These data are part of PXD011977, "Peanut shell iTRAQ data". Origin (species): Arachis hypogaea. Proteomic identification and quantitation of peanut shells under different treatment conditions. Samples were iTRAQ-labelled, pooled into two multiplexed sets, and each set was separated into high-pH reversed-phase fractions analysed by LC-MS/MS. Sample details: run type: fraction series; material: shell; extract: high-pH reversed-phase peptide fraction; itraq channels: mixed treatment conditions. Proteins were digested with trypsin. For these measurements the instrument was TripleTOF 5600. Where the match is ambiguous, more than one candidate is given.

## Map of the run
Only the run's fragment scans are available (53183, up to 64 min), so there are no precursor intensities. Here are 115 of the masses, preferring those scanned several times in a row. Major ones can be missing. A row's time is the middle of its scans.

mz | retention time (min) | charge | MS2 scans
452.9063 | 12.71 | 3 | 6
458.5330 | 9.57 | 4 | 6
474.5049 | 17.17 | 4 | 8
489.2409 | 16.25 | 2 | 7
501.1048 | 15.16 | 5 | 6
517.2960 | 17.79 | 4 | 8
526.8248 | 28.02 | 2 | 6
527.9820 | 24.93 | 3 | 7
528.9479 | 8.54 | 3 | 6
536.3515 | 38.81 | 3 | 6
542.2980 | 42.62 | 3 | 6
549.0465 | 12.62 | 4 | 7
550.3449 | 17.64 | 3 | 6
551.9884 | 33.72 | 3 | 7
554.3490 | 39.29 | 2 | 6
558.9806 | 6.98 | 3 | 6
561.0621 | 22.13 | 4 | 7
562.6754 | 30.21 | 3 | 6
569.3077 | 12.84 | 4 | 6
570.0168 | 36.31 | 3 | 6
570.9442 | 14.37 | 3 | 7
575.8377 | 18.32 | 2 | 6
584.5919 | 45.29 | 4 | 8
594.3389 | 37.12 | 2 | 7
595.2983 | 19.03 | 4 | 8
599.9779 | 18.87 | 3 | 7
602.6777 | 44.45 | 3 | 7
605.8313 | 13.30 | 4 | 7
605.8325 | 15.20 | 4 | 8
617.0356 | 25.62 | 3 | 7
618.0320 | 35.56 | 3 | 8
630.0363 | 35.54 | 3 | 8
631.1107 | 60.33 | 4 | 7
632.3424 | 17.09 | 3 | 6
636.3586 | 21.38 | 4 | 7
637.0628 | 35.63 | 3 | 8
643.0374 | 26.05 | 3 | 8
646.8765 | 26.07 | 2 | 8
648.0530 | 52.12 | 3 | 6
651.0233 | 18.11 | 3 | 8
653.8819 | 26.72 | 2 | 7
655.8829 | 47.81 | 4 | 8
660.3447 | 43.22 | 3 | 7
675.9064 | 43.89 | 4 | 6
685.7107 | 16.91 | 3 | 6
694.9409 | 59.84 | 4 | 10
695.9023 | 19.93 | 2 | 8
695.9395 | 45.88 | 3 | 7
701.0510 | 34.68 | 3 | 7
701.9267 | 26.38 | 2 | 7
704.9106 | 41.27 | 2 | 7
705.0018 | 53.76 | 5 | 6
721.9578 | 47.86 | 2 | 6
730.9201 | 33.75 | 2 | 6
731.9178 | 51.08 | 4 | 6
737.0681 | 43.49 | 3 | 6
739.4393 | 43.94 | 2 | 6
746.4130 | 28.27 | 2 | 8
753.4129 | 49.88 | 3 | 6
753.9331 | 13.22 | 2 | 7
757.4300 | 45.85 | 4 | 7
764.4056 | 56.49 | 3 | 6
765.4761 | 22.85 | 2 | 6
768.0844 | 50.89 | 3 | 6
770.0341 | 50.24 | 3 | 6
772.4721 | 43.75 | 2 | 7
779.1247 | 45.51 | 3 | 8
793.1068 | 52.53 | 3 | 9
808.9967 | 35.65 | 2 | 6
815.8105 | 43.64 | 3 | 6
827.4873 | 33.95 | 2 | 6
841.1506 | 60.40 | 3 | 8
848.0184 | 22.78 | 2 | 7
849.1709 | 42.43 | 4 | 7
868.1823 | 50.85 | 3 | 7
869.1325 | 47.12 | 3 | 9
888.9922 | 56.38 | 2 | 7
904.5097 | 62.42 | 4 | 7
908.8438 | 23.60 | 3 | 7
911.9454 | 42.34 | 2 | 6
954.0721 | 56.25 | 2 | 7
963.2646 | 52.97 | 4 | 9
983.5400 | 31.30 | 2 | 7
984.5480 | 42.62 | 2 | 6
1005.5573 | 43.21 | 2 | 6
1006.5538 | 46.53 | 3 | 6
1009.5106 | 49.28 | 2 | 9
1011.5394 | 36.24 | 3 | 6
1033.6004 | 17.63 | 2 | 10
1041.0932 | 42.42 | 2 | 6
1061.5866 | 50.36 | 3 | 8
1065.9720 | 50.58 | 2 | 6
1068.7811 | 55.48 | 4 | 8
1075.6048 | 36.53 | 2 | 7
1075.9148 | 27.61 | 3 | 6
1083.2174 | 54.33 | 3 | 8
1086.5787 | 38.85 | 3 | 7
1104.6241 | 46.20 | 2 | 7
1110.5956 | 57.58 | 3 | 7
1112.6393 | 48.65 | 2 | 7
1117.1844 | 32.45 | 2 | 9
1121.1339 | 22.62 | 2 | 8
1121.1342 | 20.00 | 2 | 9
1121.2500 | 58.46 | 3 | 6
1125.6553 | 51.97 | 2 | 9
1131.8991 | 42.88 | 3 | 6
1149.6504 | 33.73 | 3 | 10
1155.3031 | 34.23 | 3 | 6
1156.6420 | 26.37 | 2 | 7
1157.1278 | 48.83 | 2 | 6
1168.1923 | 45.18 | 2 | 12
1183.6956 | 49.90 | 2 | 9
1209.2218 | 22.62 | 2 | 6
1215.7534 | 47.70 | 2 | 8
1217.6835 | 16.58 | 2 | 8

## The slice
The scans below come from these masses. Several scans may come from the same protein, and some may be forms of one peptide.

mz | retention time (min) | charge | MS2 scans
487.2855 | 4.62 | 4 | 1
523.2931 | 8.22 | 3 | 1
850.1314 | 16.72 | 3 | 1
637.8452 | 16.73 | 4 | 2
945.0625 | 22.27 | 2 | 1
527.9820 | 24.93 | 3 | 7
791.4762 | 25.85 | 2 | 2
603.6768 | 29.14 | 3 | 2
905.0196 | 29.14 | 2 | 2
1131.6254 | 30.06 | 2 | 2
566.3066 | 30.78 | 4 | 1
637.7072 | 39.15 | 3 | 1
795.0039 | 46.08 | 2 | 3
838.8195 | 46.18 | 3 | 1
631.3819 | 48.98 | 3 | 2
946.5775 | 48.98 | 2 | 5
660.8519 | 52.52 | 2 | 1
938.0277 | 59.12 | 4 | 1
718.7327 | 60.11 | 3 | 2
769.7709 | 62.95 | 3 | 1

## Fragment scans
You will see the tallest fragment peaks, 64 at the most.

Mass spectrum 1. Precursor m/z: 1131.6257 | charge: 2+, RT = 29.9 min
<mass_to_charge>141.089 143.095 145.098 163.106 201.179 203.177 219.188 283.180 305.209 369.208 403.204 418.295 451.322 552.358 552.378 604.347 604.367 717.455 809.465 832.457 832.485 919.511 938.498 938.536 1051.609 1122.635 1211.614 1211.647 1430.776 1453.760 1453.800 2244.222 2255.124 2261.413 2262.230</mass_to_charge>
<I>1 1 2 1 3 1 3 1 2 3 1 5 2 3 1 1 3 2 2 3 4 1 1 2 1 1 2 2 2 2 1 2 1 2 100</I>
Ranked matches:
1. [iTRAQ8plex]-LGELDSYEIEGAETK[iTRAQ8plex]	confident
Explained peaks: 418.295 = b1 | 451.322 = y1 | 552.358 = y2 | 604.367 = b3 | 717.455 = b4 | 809.465 = y5 | 832.485 = b5 | 919.511 = b6 | 938.498 = y6 | 1051.609 = y7 | 1211.614 = b8 | 1453.760 = b10

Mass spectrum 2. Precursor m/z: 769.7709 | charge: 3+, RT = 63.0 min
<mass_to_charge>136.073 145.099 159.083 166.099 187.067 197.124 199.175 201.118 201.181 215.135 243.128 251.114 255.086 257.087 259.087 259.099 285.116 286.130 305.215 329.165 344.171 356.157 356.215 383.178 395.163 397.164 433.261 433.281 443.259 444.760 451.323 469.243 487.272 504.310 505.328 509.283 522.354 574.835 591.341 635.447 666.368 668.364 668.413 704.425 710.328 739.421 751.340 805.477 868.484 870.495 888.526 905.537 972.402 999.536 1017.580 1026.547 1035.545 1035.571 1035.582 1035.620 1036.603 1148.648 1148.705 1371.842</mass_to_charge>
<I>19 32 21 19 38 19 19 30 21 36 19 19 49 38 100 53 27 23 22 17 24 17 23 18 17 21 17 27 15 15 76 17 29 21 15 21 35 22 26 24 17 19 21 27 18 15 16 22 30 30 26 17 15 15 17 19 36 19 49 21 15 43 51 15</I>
Ranked matches:
1. [iTRAQ8plex]-QASITTELIEIISGASALEG	fairly confident
Explained peaks: 305.215 = intact tag | 504.310 = b2 | 591.341 = b3 | 704.425 = b4 | 805.477 = b5 | 1035.571 = b7 | 1148.648 = b8

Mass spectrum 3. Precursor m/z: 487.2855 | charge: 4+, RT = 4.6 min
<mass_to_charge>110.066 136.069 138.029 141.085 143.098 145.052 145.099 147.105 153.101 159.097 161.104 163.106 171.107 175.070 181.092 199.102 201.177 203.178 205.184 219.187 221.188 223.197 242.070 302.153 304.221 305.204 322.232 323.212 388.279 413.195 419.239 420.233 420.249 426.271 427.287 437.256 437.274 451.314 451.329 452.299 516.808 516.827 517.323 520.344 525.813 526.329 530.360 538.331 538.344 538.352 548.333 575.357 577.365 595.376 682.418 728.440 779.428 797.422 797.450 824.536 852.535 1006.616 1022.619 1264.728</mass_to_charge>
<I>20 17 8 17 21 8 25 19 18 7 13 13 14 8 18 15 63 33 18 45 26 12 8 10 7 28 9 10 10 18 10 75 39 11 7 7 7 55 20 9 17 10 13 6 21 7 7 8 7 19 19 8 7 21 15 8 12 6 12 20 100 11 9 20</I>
Ranked matches:
1. [iTRAQ8plex]-DK[iTRAQ8plex]PTVDSGSK[iTRAQ8plex]	fairly confident
Explained peaks: 420.233 = b1 | 451.314 = y1 | 516.827 = b4-H2O²⁺ | 520.344 = y2-H2O | 525.813 = b4²⁺ | 538.352 = y2 | 575.357 = b5²⁺ | 577.365 = y3-H2O | 595.376 = y3 | 779.428 = y5-H2O | 797.422 = y5 | 824.536 = a2 | 852.535 = b2 | 1264.728 = b6

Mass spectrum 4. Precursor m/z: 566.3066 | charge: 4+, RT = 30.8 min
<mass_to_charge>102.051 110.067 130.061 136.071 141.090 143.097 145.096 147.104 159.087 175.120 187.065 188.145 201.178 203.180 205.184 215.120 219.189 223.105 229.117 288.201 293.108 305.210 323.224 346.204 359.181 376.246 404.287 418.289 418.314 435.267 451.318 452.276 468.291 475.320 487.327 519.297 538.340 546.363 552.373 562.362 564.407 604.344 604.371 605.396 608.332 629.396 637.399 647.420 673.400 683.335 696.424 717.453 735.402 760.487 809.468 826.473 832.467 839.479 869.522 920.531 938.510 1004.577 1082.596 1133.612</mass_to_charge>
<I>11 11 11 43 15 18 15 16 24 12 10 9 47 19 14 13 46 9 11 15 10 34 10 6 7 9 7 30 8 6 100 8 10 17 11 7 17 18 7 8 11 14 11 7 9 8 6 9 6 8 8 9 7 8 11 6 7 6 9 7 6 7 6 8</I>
Same neutral mass as scan 1, in a different charge state. Recurring here: that scan's b1, b3, b4, b5, y1, y5 and y6.
Ranked matches:
1. [iTRAQ8plex]-LGELDSYEIEGAETK[iTRAQ8plex]	confident
Explained peaks: 305.210 = intact tag | 418.289 = b1 | 451.318 = y1 | 475.320 = b2 | 552.373 = y2 | 604.371 = b3 | 717.453 = b4 | 809.468 = y5 | 832.467 = b5 | 938.510 = y6

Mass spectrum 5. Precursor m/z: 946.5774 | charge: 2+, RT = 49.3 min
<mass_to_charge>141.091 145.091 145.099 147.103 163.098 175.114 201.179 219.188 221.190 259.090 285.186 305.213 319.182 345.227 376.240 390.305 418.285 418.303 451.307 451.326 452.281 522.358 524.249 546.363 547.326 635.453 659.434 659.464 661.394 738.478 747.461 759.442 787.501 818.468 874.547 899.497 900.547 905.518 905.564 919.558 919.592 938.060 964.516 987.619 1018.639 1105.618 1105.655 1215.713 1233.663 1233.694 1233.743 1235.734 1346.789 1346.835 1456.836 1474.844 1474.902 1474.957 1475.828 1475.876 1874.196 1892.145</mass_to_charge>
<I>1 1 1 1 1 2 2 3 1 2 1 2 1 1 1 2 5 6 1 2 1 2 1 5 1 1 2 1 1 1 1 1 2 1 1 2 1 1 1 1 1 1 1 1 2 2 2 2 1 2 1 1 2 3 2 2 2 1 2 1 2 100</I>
Ranked matches:
1. [iTRAQ8plex]-LQLQSISASLASLTR	confident
Explained peaks: 390.305 = a1 | 418.303 = b1 | 546.363 = b2 | 547.326 = y5 | 659.434 = b3 | 787.501 = b4 | 818.468 = y8 | 874.547 = b5 | 905.518 = y9 | 938.060 = precursor-NH3²⁺ | 987.619 = b6 | 1105.618 = y11 | 1215.713 = b9-NH3 | 1233.694 = y12 | 1346.789 = y13 | 1456.836 = y14-H2O | 1474.844 = y14 | 1892.145 = precursor

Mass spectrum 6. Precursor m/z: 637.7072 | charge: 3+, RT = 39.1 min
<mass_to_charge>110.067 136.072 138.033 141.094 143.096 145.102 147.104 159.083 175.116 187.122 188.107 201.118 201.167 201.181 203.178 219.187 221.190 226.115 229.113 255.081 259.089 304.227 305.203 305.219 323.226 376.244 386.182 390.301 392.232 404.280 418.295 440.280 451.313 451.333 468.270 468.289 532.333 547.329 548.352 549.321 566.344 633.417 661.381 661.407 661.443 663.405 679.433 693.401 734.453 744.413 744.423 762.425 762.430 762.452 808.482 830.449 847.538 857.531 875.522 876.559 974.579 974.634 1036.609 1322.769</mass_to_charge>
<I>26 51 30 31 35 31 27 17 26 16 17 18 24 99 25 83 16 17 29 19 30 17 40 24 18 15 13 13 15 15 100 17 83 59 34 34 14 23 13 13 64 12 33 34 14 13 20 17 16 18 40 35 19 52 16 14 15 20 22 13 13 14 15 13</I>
Ranked matches:
1. [iTRAQ8plex]-LENTIVEELDK[iTRAQ8plex]	confident
Explained peaks: 390.301 = a1 | 418.295 = b1 | 451.313 = y1 | 547.329 = b2 | 549.321 = y2-NH3 | 566.344 = y2 | 661.381 = b3 | 661.407 = y3-H2O | 679.433 = y3 | 744.423 = b4-H2O | 762.430 = b4 | 808.482 = y4 | 875.522 = b5 | 974.579 = b6

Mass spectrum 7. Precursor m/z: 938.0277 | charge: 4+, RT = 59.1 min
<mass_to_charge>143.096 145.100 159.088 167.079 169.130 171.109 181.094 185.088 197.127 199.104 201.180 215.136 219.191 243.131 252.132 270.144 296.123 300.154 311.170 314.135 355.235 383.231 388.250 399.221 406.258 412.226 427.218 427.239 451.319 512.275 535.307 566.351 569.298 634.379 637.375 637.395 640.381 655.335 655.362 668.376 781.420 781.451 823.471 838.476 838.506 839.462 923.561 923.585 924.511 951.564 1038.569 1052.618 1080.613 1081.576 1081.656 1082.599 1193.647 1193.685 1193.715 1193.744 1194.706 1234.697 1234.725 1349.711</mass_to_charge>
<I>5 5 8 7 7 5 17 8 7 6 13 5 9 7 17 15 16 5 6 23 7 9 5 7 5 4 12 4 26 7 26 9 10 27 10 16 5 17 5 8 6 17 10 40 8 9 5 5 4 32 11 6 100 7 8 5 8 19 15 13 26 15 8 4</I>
Ranked matches:
1. [iTRAQ8plex]-TEVFGLEIPTAIEGVPSEILDPVNTWADK[iTRAQ8plex]	confident
Explained peaks: 383.231 = internal-IPTA | 406.258 = b1 | 412.226 = internal-PVNT | 451.319 = y1 | 512.275 = internal-PTAIE | 535.307 = b2 | 566.351 = y2 | 569.298 = internal-PTAIEG | 634.379 = b3 | 637.375 = y3 | 655.335 = internal-PSEILD | 781.451 = b4 | 823.471 = y4 | 838.476 = b5 | 923.561 = a6 | 924.511 = y5 | 951.564 = b6 | 1038.569 = y6 | 1080.613 = b7 | 1193.685 = b8 | 1234.697 = y8 | 1349.711 = y9

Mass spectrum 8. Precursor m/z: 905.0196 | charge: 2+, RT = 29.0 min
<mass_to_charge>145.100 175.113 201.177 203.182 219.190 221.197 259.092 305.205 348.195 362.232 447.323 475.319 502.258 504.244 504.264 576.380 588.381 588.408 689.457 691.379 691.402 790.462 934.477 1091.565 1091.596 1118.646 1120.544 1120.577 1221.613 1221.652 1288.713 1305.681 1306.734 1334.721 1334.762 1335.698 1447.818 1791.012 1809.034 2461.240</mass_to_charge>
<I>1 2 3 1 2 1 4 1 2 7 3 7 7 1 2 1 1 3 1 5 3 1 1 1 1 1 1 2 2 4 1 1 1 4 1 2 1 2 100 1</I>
Ranked matches:
1. [iTRAQ8plex]-GILTSVQDTASSVAR	fairly confident
Explained peaks: 362.232 = b1 | 447.323 = a2 | 475.319 = b2 | 502.258 = y5-NH3 | 588.408 = b3 | 689.457 = b4 | 691.379 = y7 | 934.477 = y9 | 1118.646 = b8 | 1120.577 = y11 | 1221.613 = y12 | 1334.721 = y13

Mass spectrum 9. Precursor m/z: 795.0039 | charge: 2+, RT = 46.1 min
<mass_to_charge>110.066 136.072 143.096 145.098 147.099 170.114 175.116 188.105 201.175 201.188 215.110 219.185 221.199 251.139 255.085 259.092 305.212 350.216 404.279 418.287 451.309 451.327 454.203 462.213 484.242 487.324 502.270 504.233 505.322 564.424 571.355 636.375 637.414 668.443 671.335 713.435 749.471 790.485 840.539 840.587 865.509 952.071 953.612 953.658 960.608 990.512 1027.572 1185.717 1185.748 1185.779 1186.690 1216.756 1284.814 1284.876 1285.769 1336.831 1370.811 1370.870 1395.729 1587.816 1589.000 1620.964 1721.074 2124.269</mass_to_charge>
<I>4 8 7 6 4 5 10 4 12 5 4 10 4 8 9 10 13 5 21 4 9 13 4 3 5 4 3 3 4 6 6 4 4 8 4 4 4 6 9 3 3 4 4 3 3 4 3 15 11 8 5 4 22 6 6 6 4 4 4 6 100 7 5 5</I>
Ranked matches:
1. [iTRAQ8plex]-VTMLGVIPSIVR	confident
Explained peaks: 175.116 = y1 | 305.212 = intact tag | 404.279 = b1 | 487.324 = b2-H2O | 505.322 = b2 | 571.355 = y5 | 636.375 = b3 | 840.539 = y8 | 953.612 = y9 | 1185.717 = y11

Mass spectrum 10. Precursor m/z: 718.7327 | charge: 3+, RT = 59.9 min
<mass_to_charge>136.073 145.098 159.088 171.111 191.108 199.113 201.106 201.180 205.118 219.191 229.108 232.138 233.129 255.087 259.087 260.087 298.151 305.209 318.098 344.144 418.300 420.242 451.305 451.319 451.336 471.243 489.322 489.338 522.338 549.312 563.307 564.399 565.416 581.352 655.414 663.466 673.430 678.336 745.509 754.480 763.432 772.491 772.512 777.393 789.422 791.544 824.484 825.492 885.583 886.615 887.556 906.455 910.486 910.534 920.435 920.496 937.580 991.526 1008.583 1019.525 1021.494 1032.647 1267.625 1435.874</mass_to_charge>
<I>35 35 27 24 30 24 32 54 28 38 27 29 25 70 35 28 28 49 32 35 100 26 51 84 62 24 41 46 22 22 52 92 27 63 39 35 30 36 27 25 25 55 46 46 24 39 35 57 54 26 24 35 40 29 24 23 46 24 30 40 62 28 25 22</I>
Ranked matches:
1. [iTRAQ8plex]-IAPSVIFVDEVDSMLGR as its M+2 isotope	confident
Explained peaks: 232.138 = y2 | 418.300 = b1 | 489.338 = b2 | 563.307 = y5 | 655.414 = b4-H2O | 673.430 = b4 | 678.336 = y6 | 754.480 = b5-H2O | 772.491 = b5 | 777.393 = y7 | 885.583 = b6 | 906.455 = y8 | 1032.647 = b7 | 1267.625 = y11

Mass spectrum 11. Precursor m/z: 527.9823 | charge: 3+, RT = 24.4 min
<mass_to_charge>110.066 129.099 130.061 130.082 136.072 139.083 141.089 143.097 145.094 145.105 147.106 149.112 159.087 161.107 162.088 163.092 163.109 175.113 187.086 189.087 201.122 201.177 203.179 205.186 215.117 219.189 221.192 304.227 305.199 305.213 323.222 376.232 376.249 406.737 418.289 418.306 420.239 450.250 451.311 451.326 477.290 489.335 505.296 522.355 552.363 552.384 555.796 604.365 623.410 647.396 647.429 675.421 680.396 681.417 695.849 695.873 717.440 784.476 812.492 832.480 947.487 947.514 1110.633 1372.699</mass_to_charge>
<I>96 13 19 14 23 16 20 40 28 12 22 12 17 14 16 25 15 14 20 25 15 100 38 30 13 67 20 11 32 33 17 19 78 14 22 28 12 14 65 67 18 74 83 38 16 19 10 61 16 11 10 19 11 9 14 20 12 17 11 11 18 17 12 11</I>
Ranked matches:
1. [iTRAQ8plex]-AEVIDDLAK[iTRAQ8plex]	confident
Explained peaks: 305.213 = intact tag | 376.249 = b1 | 451.311 = y1 | 477.290 = a2 | 505.296 = b2 | 522.355 = y2 | 604.365 = b3 | 717.440 = b4 | 832.480 = b5 | 947.487 = b6

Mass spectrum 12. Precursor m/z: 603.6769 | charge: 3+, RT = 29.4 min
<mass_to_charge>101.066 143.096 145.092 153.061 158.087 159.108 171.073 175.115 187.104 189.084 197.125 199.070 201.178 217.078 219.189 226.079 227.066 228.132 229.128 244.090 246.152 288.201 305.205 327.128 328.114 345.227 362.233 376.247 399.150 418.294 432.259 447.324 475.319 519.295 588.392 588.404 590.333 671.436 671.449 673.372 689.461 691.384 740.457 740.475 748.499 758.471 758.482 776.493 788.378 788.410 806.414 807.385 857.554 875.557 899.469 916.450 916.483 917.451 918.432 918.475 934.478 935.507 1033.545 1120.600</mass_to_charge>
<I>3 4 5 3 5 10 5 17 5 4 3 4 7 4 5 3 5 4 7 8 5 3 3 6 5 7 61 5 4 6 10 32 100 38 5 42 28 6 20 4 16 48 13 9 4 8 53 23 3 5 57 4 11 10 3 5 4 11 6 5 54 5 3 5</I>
Same neutral mass as scan 8, at another charge and at about the same time. The peaks in common include that scan's b1, b2, b3, b4, y7 and y9.
Ranked matches:
1. [iTRAQ8plex]-GILTSVQDTASSVAR	confident
Explained peaks: 229.128 = y2-NH3 | 246.152 = y2 | 345.227 = y3 | 362.233 = b1 | 432.259 = y4 | 447.324 = a2 | 475.319 = b2 | 519.295 = y5 | 588.404 = b3 | 590.333 = y6 | 671.436 = b4-H2O | 673.372 = y7-H2O | 689.461 = b4 | 691.384 = y7 | 748.499 = a5 | 758.471 = b5-H2O | 776.493 = b5 | 788.378 = y8-H2O | 806.414 = y8 | 857.554 = b6-H2O | 875.557 = b6 | 916.450 = y9-H2O | 917.451 = y9-NH3 | 934.478 = y9 | 1033.545 = y10

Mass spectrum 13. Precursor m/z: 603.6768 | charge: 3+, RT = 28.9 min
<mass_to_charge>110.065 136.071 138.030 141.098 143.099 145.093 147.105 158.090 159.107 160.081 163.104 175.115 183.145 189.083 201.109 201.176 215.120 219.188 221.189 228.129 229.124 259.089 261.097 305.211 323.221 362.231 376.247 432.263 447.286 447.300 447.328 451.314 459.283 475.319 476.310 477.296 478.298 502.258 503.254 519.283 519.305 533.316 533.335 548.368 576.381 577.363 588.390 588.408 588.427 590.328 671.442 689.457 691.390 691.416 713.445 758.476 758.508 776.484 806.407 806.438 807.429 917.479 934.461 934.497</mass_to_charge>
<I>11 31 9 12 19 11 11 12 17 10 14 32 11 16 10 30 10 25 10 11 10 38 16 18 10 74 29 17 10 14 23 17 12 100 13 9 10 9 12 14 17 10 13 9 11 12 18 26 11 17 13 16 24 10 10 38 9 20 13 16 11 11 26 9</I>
The same precursor as scan 12 and at about the same time. Recurring here: scan 12's b3, b4, b5, y4, y5, y6, y8 and y9.
Ranked matches:
1. [iTRAQ8plex]-GILTSVQDTASSVAR	confident
Explained peaks: 158.090 = y1-NH3 | 305.211 = intact tag | 362.231 = b1 | 432.263 = y4 | 447.328 = a2 | 475.319 = b2 | 502.258 = y5-NH3 | 519.283 = y5 | 588.408 = b3 | 590.328 = y6 | 671.442 = b4-H2O | 689.457 = b4 | 758.476 = b5-H2O | 776.484 = b5 | 806.407 = y8 | 934.461 = y9

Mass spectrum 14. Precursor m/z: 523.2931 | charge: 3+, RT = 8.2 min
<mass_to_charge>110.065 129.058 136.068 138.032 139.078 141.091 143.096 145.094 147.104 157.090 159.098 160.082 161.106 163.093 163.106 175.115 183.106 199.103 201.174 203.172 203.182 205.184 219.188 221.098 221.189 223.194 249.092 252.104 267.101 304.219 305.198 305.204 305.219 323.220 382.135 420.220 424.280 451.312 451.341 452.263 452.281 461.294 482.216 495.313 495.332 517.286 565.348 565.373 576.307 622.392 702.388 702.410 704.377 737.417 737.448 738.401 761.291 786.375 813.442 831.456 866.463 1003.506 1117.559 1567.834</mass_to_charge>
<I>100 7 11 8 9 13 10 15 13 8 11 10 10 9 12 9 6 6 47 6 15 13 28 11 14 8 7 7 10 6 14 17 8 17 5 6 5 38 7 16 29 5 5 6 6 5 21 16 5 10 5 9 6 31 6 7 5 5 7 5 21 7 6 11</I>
Ranked matches:
1. [iTRAQ8plex]-FAVDEHNK[iTRAQ8plex]	confident
Explained peaks: 382.135 = internal-DEH | 424.280 = a1 | 451.312 = y1 | 452.281 = b1 | 495.332 = a2 | 517.286 = precursor-H2O³⁺ | 622.392 = b3 | 702.410 = y3 | 737.417 = b4 | 813.442 = y4-H2O | 831.456 = y4 | 866.463 = b5 | 1003.506 = b6 | 1117.559 = b7

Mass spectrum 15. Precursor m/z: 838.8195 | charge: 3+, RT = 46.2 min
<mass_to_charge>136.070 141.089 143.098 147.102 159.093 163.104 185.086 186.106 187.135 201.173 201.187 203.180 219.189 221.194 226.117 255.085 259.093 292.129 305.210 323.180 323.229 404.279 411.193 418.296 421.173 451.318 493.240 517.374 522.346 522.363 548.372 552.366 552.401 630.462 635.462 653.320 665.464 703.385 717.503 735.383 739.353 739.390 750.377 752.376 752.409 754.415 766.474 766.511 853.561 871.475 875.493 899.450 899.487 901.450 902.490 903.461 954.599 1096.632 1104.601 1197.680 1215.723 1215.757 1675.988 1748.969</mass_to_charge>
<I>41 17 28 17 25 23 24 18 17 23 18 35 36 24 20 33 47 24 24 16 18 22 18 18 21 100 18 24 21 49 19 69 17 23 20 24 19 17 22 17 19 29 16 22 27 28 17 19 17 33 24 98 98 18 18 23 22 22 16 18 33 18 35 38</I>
Ranked matches:
1. [iTRAQ8plex]-VLLSGPAGSEIYQEMLAK[iTRAQ8plex]	fairly confident
Explained peaks: 404.279 = b1 | 451.318 = y1 | 493.240 = internal-SEIY | 517.374 = b2 | 522.363 = y2 | 630.462 = b3 | 635.462 = y3 | 717.503 = b4 | 853.561 = b6-H2O | 899.487 = y14²⁺ | 1197.680 = b10-H2O | 1215.723 = b10 | 1748.969 = b14

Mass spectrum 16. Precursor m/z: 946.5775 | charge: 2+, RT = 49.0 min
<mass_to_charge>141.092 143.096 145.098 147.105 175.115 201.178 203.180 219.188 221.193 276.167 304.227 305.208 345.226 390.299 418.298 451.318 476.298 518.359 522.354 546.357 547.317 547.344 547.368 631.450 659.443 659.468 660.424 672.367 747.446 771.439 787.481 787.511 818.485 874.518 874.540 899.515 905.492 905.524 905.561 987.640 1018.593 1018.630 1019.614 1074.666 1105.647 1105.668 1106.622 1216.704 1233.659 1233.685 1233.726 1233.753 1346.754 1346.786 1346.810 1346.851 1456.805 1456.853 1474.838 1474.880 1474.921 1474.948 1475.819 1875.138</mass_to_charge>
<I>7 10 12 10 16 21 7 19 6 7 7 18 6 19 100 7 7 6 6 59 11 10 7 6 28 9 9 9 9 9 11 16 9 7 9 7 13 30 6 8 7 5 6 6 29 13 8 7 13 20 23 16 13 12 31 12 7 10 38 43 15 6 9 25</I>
Same precursor as scan 5 and at about the same time. Shared peaks include that scan's b2, b3, b4, b5, y5, y8, y12 and y14.
Ranked matches:
1. [iTRAQ8plex]-LQLQSISASLASLTR	confident
Explained peaks: 276.167 = y2 | 390.299 = a1 | 418.298 = b1 | 518.359 = a2 | 546.357 = b2 | 547.317 = y5 | 631.450 = a3 | 659.443 = b3 | 747.446 = y7 | 787.511 = b4 | 818.485 = y8 | 874.540 = b5 | 905.492 = y9 | 1018.593 = y10 | 1074.666 = b7 | 1233.685 = y12 | 1346.754 = y13 | 1456.805 = y14-H2O | 1474.838 = y14

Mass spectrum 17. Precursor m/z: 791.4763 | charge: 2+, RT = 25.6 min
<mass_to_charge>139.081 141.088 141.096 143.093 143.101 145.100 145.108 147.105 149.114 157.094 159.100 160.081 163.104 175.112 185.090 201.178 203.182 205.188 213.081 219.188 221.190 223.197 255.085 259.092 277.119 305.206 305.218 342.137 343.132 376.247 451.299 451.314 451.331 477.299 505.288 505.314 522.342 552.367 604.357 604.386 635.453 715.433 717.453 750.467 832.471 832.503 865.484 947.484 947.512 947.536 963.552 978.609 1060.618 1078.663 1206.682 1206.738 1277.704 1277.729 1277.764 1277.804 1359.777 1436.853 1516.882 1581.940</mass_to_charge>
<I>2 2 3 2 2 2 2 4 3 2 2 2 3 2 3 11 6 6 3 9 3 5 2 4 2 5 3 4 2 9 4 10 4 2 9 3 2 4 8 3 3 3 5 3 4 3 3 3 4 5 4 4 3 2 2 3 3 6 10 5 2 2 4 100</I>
Same neutral mass as scan 11, in a different charge state. Recurring here: scan 11's b1, b2, b3, b4, b5 and y1.
Ranked matches:
1. [iTRAQ8plex]-AEVIDDLAK[iTRAQ8plex]	confident
Explained peaks: 376.247 = b1 | 451.314 = y1 | 477.299 = a2 | 505.288 = b2 | 604.357 = b3 | 717.453 = b4 | 750.467 = y4 | 832.471 = b5 | 865.484 = y5 | 947.512 = b6 | 1060.618 = y7-NH3 | 1206.682 = y8

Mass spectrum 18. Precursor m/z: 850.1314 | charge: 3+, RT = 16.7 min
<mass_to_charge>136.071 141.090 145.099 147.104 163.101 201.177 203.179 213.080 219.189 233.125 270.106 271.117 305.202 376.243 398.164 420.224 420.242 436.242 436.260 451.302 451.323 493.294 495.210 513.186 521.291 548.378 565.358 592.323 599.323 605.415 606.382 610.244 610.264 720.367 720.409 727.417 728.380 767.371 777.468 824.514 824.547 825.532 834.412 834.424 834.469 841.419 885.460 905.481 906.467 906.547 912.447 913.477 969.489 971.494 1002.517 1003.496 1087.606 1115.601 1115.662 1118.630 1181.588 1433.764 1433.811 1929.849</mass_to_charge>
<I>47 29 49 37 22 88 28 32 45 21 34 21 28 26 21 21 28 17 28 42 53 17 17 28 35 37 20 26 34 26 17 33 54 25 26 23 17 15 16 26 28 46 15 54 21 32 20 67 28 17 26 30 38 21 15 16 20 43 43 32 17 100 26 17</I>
Ranked matches:
1. [iTRAQ8plex]-DTAQNAPLPPDGQDPYIK[iTRAQ8plex]	confident
Explained peaks: 420.242 = b1 | 451.323 = y1 | 493.294 = a2 | 521.291 = b2 | 592.323 = b3 | 610.244 = internal-PPDGQD | 824.514 = y4 | 834.424 = b5 | 905.481 = b6 | 906.467 = y14-NH3²⁺ | 1002.517 = b7 | 1087.606 = a8 | 1115.601 = b8 | 1433.764 = y10

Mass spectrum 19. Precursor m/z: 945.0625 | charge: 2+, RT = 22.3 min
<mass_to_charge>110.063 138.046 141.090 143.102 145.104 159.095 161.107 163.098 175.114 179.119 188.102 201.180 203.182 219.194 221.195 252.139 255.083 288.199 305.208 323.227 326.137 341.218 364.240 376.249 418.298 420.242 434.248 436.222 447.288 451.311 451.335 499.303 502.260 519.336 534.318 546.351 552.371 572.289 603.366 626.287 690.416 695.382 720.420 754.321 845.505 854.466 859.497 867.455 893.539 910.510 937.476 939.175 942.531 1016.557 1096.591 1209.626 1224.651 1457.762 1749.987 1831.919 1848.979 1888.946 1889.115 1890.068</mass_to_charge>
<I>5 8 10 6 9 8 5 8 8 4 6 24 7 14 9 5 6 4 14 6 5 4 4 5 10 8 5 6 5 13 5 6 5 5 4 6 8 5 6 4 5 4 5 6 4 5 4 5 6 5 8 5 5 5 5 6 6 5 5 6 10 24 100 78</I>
Ranked matches:
1. [iTRAQ8plex]-IQGSSNFSVLTK[iTRAQ8plex]	fairly confident
Explained peaks: 418.298 = b1 | 451.311 = y1 | 546.351 = b2 | 552.371 = y2 | 603.366 = b3 | 690.416 = b4 | 1224.651 = b9

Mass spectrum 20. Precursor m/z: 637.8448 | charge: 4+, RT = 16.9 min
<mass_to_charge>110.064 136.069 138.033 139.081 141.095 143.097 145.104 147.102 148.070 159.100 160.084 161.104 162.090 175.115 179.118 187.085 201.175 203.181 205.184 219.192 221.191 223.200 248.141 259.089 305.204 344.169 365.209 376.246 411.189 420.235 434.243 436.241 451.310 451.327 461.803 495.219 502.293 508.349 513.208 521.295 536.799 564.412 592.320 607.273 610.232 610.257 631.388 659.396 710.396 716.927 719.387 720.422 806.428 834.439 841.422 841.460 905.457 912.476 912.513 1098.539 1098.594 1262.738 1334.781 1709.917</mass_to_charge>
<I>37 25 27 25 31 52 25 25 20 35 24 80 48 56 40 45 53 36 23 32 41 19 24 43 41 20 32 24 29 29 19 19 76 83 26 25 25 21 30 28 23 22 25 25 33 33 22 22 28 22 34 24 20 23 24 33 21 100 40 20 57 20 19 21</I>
The same neutral mass as scan 18, in a different charge state and at about the same time. The peaks in common include scan 18's b1, b2, b3 and b5.
Ranked matches:
1. [iTRAQ8plex]-DTAQNAPLPPDGQDPYIK[iTRAQ8plex]	fairly confident
Explained peaks: 420.235 = b1 | 451.310 = y1 | 521.295 = b2 | 564.412 = y2 | 592.320 = b3 | 806.428 = a5 | 834.439 = b5 | 905.457 = b6 | 1098.594 = b8-NH3

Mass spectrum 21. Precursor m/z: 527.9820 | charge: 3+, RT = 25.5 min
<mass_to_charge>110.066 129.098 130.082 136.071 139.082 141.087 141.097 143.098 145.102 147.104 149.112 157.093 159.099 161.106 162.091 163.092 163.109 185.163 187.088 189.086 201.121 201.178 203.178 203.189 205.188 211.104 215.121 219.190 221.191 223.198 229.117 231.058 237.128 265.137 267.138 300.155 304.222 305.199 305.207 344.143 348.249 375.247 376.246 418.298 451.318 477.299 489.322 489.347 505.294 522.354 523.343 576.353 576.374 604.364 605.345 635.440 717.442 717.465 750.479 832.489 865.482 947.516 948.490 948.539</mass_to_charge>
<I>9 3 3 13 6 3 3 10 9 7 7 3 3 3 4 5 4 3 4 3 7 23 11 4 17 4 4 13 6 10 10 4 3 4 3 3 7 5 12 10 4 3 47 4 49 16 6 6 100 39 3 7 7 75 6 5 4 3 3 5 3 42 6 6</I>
The same precursor as scan 11. Shared peaks include that scan's b1, b2, b3, b4, y1 and y2.
Ranked matches:
1. [iTRAQ8plex]-AEVIDDLAK[iTRAQ8plex]	confident
Explained peaks: 201.121 = internal-EV-CO | 229.117 = internal-EV | 300.155 = internal-DLA | 344.143 = internal-IDD | 348.249 = a1 | 376.246 = b1 | 451.318 = y1 | 477.299 = a2 | 505.294 = b2 | 522.354 = y2 | 576.374 = a3 | 604.364 = b3 | 635.440 = y3 | 717.442 = b4 | 750.479 = y4 | 865.482 = y5 | 947.516 = b6

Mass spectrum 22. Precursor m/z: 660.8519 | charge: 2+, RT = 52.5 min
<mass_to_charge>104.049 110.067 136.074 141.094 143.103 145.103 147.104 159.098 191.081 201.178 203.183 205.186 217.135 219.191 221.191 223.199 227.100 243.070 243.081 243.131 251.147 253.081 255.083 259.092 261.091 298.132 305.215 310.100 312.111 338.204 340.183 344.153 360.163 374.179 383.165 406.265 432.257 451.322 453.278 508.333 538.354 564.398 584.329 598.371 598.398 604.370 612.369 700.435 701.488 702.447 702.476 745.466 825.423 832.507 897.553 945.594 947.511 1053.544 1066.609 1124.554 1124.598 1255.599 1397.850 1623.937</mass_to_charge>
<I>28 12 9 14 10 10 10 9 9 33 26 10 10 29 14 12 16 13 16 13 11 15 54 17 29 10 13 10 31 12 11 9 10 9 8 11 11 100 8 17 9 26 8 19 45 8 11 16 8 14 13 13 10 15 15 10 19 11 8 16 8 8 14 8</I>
Ranked matches:
1. [Acetyl]-SMLDSFFK[iTRAQ8plex]	confident
Explained peaks: 243.081 = b2-H2O | 261.091 = b2 | 305.215 = intact tag | 360.163 = internal-MLD | 374.179 = b3 | 451.322 = y1 | 598.398 = y2 | 745.466 = y3 | 832.507 = y4 | 947.511 = y5

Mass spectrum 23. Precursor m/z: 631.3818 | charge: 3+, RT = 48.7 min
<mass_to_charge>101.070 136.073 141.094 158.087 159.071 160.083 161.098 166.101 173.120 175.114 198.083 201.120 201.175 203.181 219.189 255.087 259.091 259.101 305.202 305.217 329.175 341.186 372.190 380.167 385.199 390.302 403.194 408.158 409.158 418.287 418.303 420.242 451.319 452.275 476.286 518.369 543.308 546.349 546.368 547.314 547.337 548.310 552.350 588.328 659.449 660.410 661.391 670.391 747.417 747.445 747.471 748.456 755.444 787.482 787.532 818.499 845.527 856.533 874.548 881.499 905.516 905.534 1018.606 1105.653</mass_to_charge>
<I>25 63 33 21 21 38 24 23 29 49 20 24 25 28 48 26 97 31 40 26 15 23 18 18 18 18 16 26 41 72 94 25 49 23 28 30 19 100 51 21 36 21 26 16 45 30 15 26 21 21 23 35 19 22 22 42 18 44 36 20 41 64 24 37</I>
Same neutral mass as scan 5, at another charge. Recurring here: that scan's b1, b3, b5, y5 and y9.
Ranked matches:
1. [iTRAQ8plex]-LQLQSISASLASLTR	confident
Explained peaks: 305.217 = intact tag | 390.302 = a1 | 418.303 = b1 | 476.286 = y4 | 518.369 = a2 | 546.349 = b2 | 547.314 = y5 | 659.449 = b3 | 660.410 = y6 | 747.445 = y7 | 856.533 = b5-H2O | 874.548 = b5 | 905.516 = y9 | 1018.606 = y10 | 1105.653 = y11

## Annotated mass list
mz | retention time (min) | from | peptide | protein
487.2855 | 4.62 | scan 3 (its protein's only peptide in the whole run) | [iTRAQ8plex]-DK[iTRAQ8plex]PTVDSGSK[iTRAQ8plex] | PHD finger protein ALFIN-LIKE (A0A445DFH3) (rests on one peptide)
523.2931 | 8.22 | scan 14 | [iTRAQ8plex]-FAVDEHNK[iTRAQ8plex] | Cysteine proteinase inhibitor (A0A445C0E0)
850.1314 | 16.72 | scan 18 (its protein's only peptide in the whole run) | [iTRAQ8plex]-DTAQNAPLPPDGQDPYIK[iTRAQ8plex] | Apyrase (A0A445CT07) (rests on one peptide)
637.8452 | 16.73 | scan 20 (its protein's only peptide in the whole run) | [iTRAQ8plex]-DTAQNAPLPPDGQDPYIK[iTRAQ8plex] | Apyrase (A0A445CT07) (rests on one peptide)
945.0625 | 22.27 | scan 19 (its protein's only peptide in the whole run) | [iTRAQ8plex]-IQGSSNFSVLTK[iTRAQ8plex] | 2-carboxy-D-arabinitol-1-phosphatase (A0A445E4X6) (rests on one peptide)
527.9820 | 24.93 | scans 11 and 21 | [iTRAQ8plex]-AEVIDDLAK[iTRAQ8plex] | Cysteine proteinase inhibitor (A0A445C0E0)
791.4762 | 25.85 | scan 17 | [iTRAQ8plex]-AEVIDDLAK[iTRAQ8plex] | Cysteine proteinase inhibitor (A0A445C0E0)
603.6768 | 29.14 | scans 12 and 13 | [iTRAQ8plex]-GILTSVQDTASSVAR | Plastid lipid-associated protein/fibrillin conserved domain-containing protein (A0A445DJV5)
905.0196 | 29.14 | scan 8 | [iTRAQ8plex]-GILTSVQDTASSVAR | Plastid lipid-associated protein/fibrillin conserved domain-containing protein (A0A445DJV5)
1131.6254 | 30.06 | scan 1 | [iTRAQ8plex]-LGELDSYEIEGAETK[iTRAQ8plex] | ATP synthase subunit gamma (A0A445B3M2)
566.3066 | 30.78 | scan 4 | [iTRAQ8plex]-LGELDSYEIEGAETK[iTRAQ8plex] | ATP synthase subunit gamma (A0A445B3M2)
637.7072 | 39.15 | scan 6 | [iTRAQ8plex]-LENTIVEELDK[iTRAQ8plex] | AAA+ ATPase domain-containing protein (A0A445C241)
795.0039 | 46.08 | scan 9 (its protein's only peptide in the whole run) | [iTRAQ8plex]-VTMLGVIPSIVR | AMP-dependent synthetase/ligase domain-containing protein (A0A444X7B0) (rests on one peptide)
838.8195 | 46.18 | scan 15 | [iTRAQ8plex]-VLLSGPAGSEIYQEMLAK[iTRAQ8plex] | AAA+ ATPase domain-containing protein (A0A445C241)
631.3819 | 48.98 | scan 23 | [iTRAQ8plex]-LQLQSISASLASLTR | phosphoenolpyruvate carboxykinase (ATP) (A0A445BU86)
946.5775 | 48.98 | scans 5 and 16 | [iTRAQ8plex]-LQLQSISASLASLTR | phosphoenolpyruvate carboxykinase (ATP) (A0A445BU86)
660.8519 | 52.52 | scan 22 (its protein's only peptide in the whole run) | [Acetyl]-SMLDSFFK[iTRAQ8plex] | IST1-like protein (A0A445CYC5) (rests on one peptide)
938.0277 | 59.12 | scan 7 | [iTRAQ8plex]-TEVFGLEIPTAIEGVPSEILDPVNTWADK[iTRAQ8plex] | phosphoenolpyruvate carboxykinase (ATP) (A0A445BU86)
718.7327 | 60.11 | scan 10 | [iTRAQ8plex]-IAPSVIFVDEVDSMLGR as its M+2 isotope | AAA+ ATPase domain-containing protein (A0A445C241)
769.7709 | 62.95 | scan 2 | [iTRAQ8plex]-QASITTELIEIISGASALEG | ATP synthase subunit gamma (A0A445B3M2)

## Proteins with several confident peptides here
- Scans 1, 2 and 4: 2 peptides of ATP synthase subunit gamma (Ahy_A10g047851, A0A445B3M2). These scans cover residues 230-244 and 302-321 of its 321 residues.
- Scans 5, 7, 16 and 23: 2 peptides of phosphoenolpyruvate carboxykinase (ATP) (Ahy_A08g038631, A0A445BU86). These scans cover residues 90-104 and 632-660 of its 703 residues.
- Scans 6, 10 and 15: 3 peptides of AAA+ ATPase domain-containing protein (Ahy_A08g041238, A0A445C241). These scans cover residues 462-479, 655-665 and 1018-1034 of its 1227 residues.
- Scans 11, 14, 17 and 21: 2 peptides of Cysteine proteinase inhibitor (Ahy_A08g040602, A0A445C0E0). These scans cover residues 66-73 and 196-204 of its 242 residues.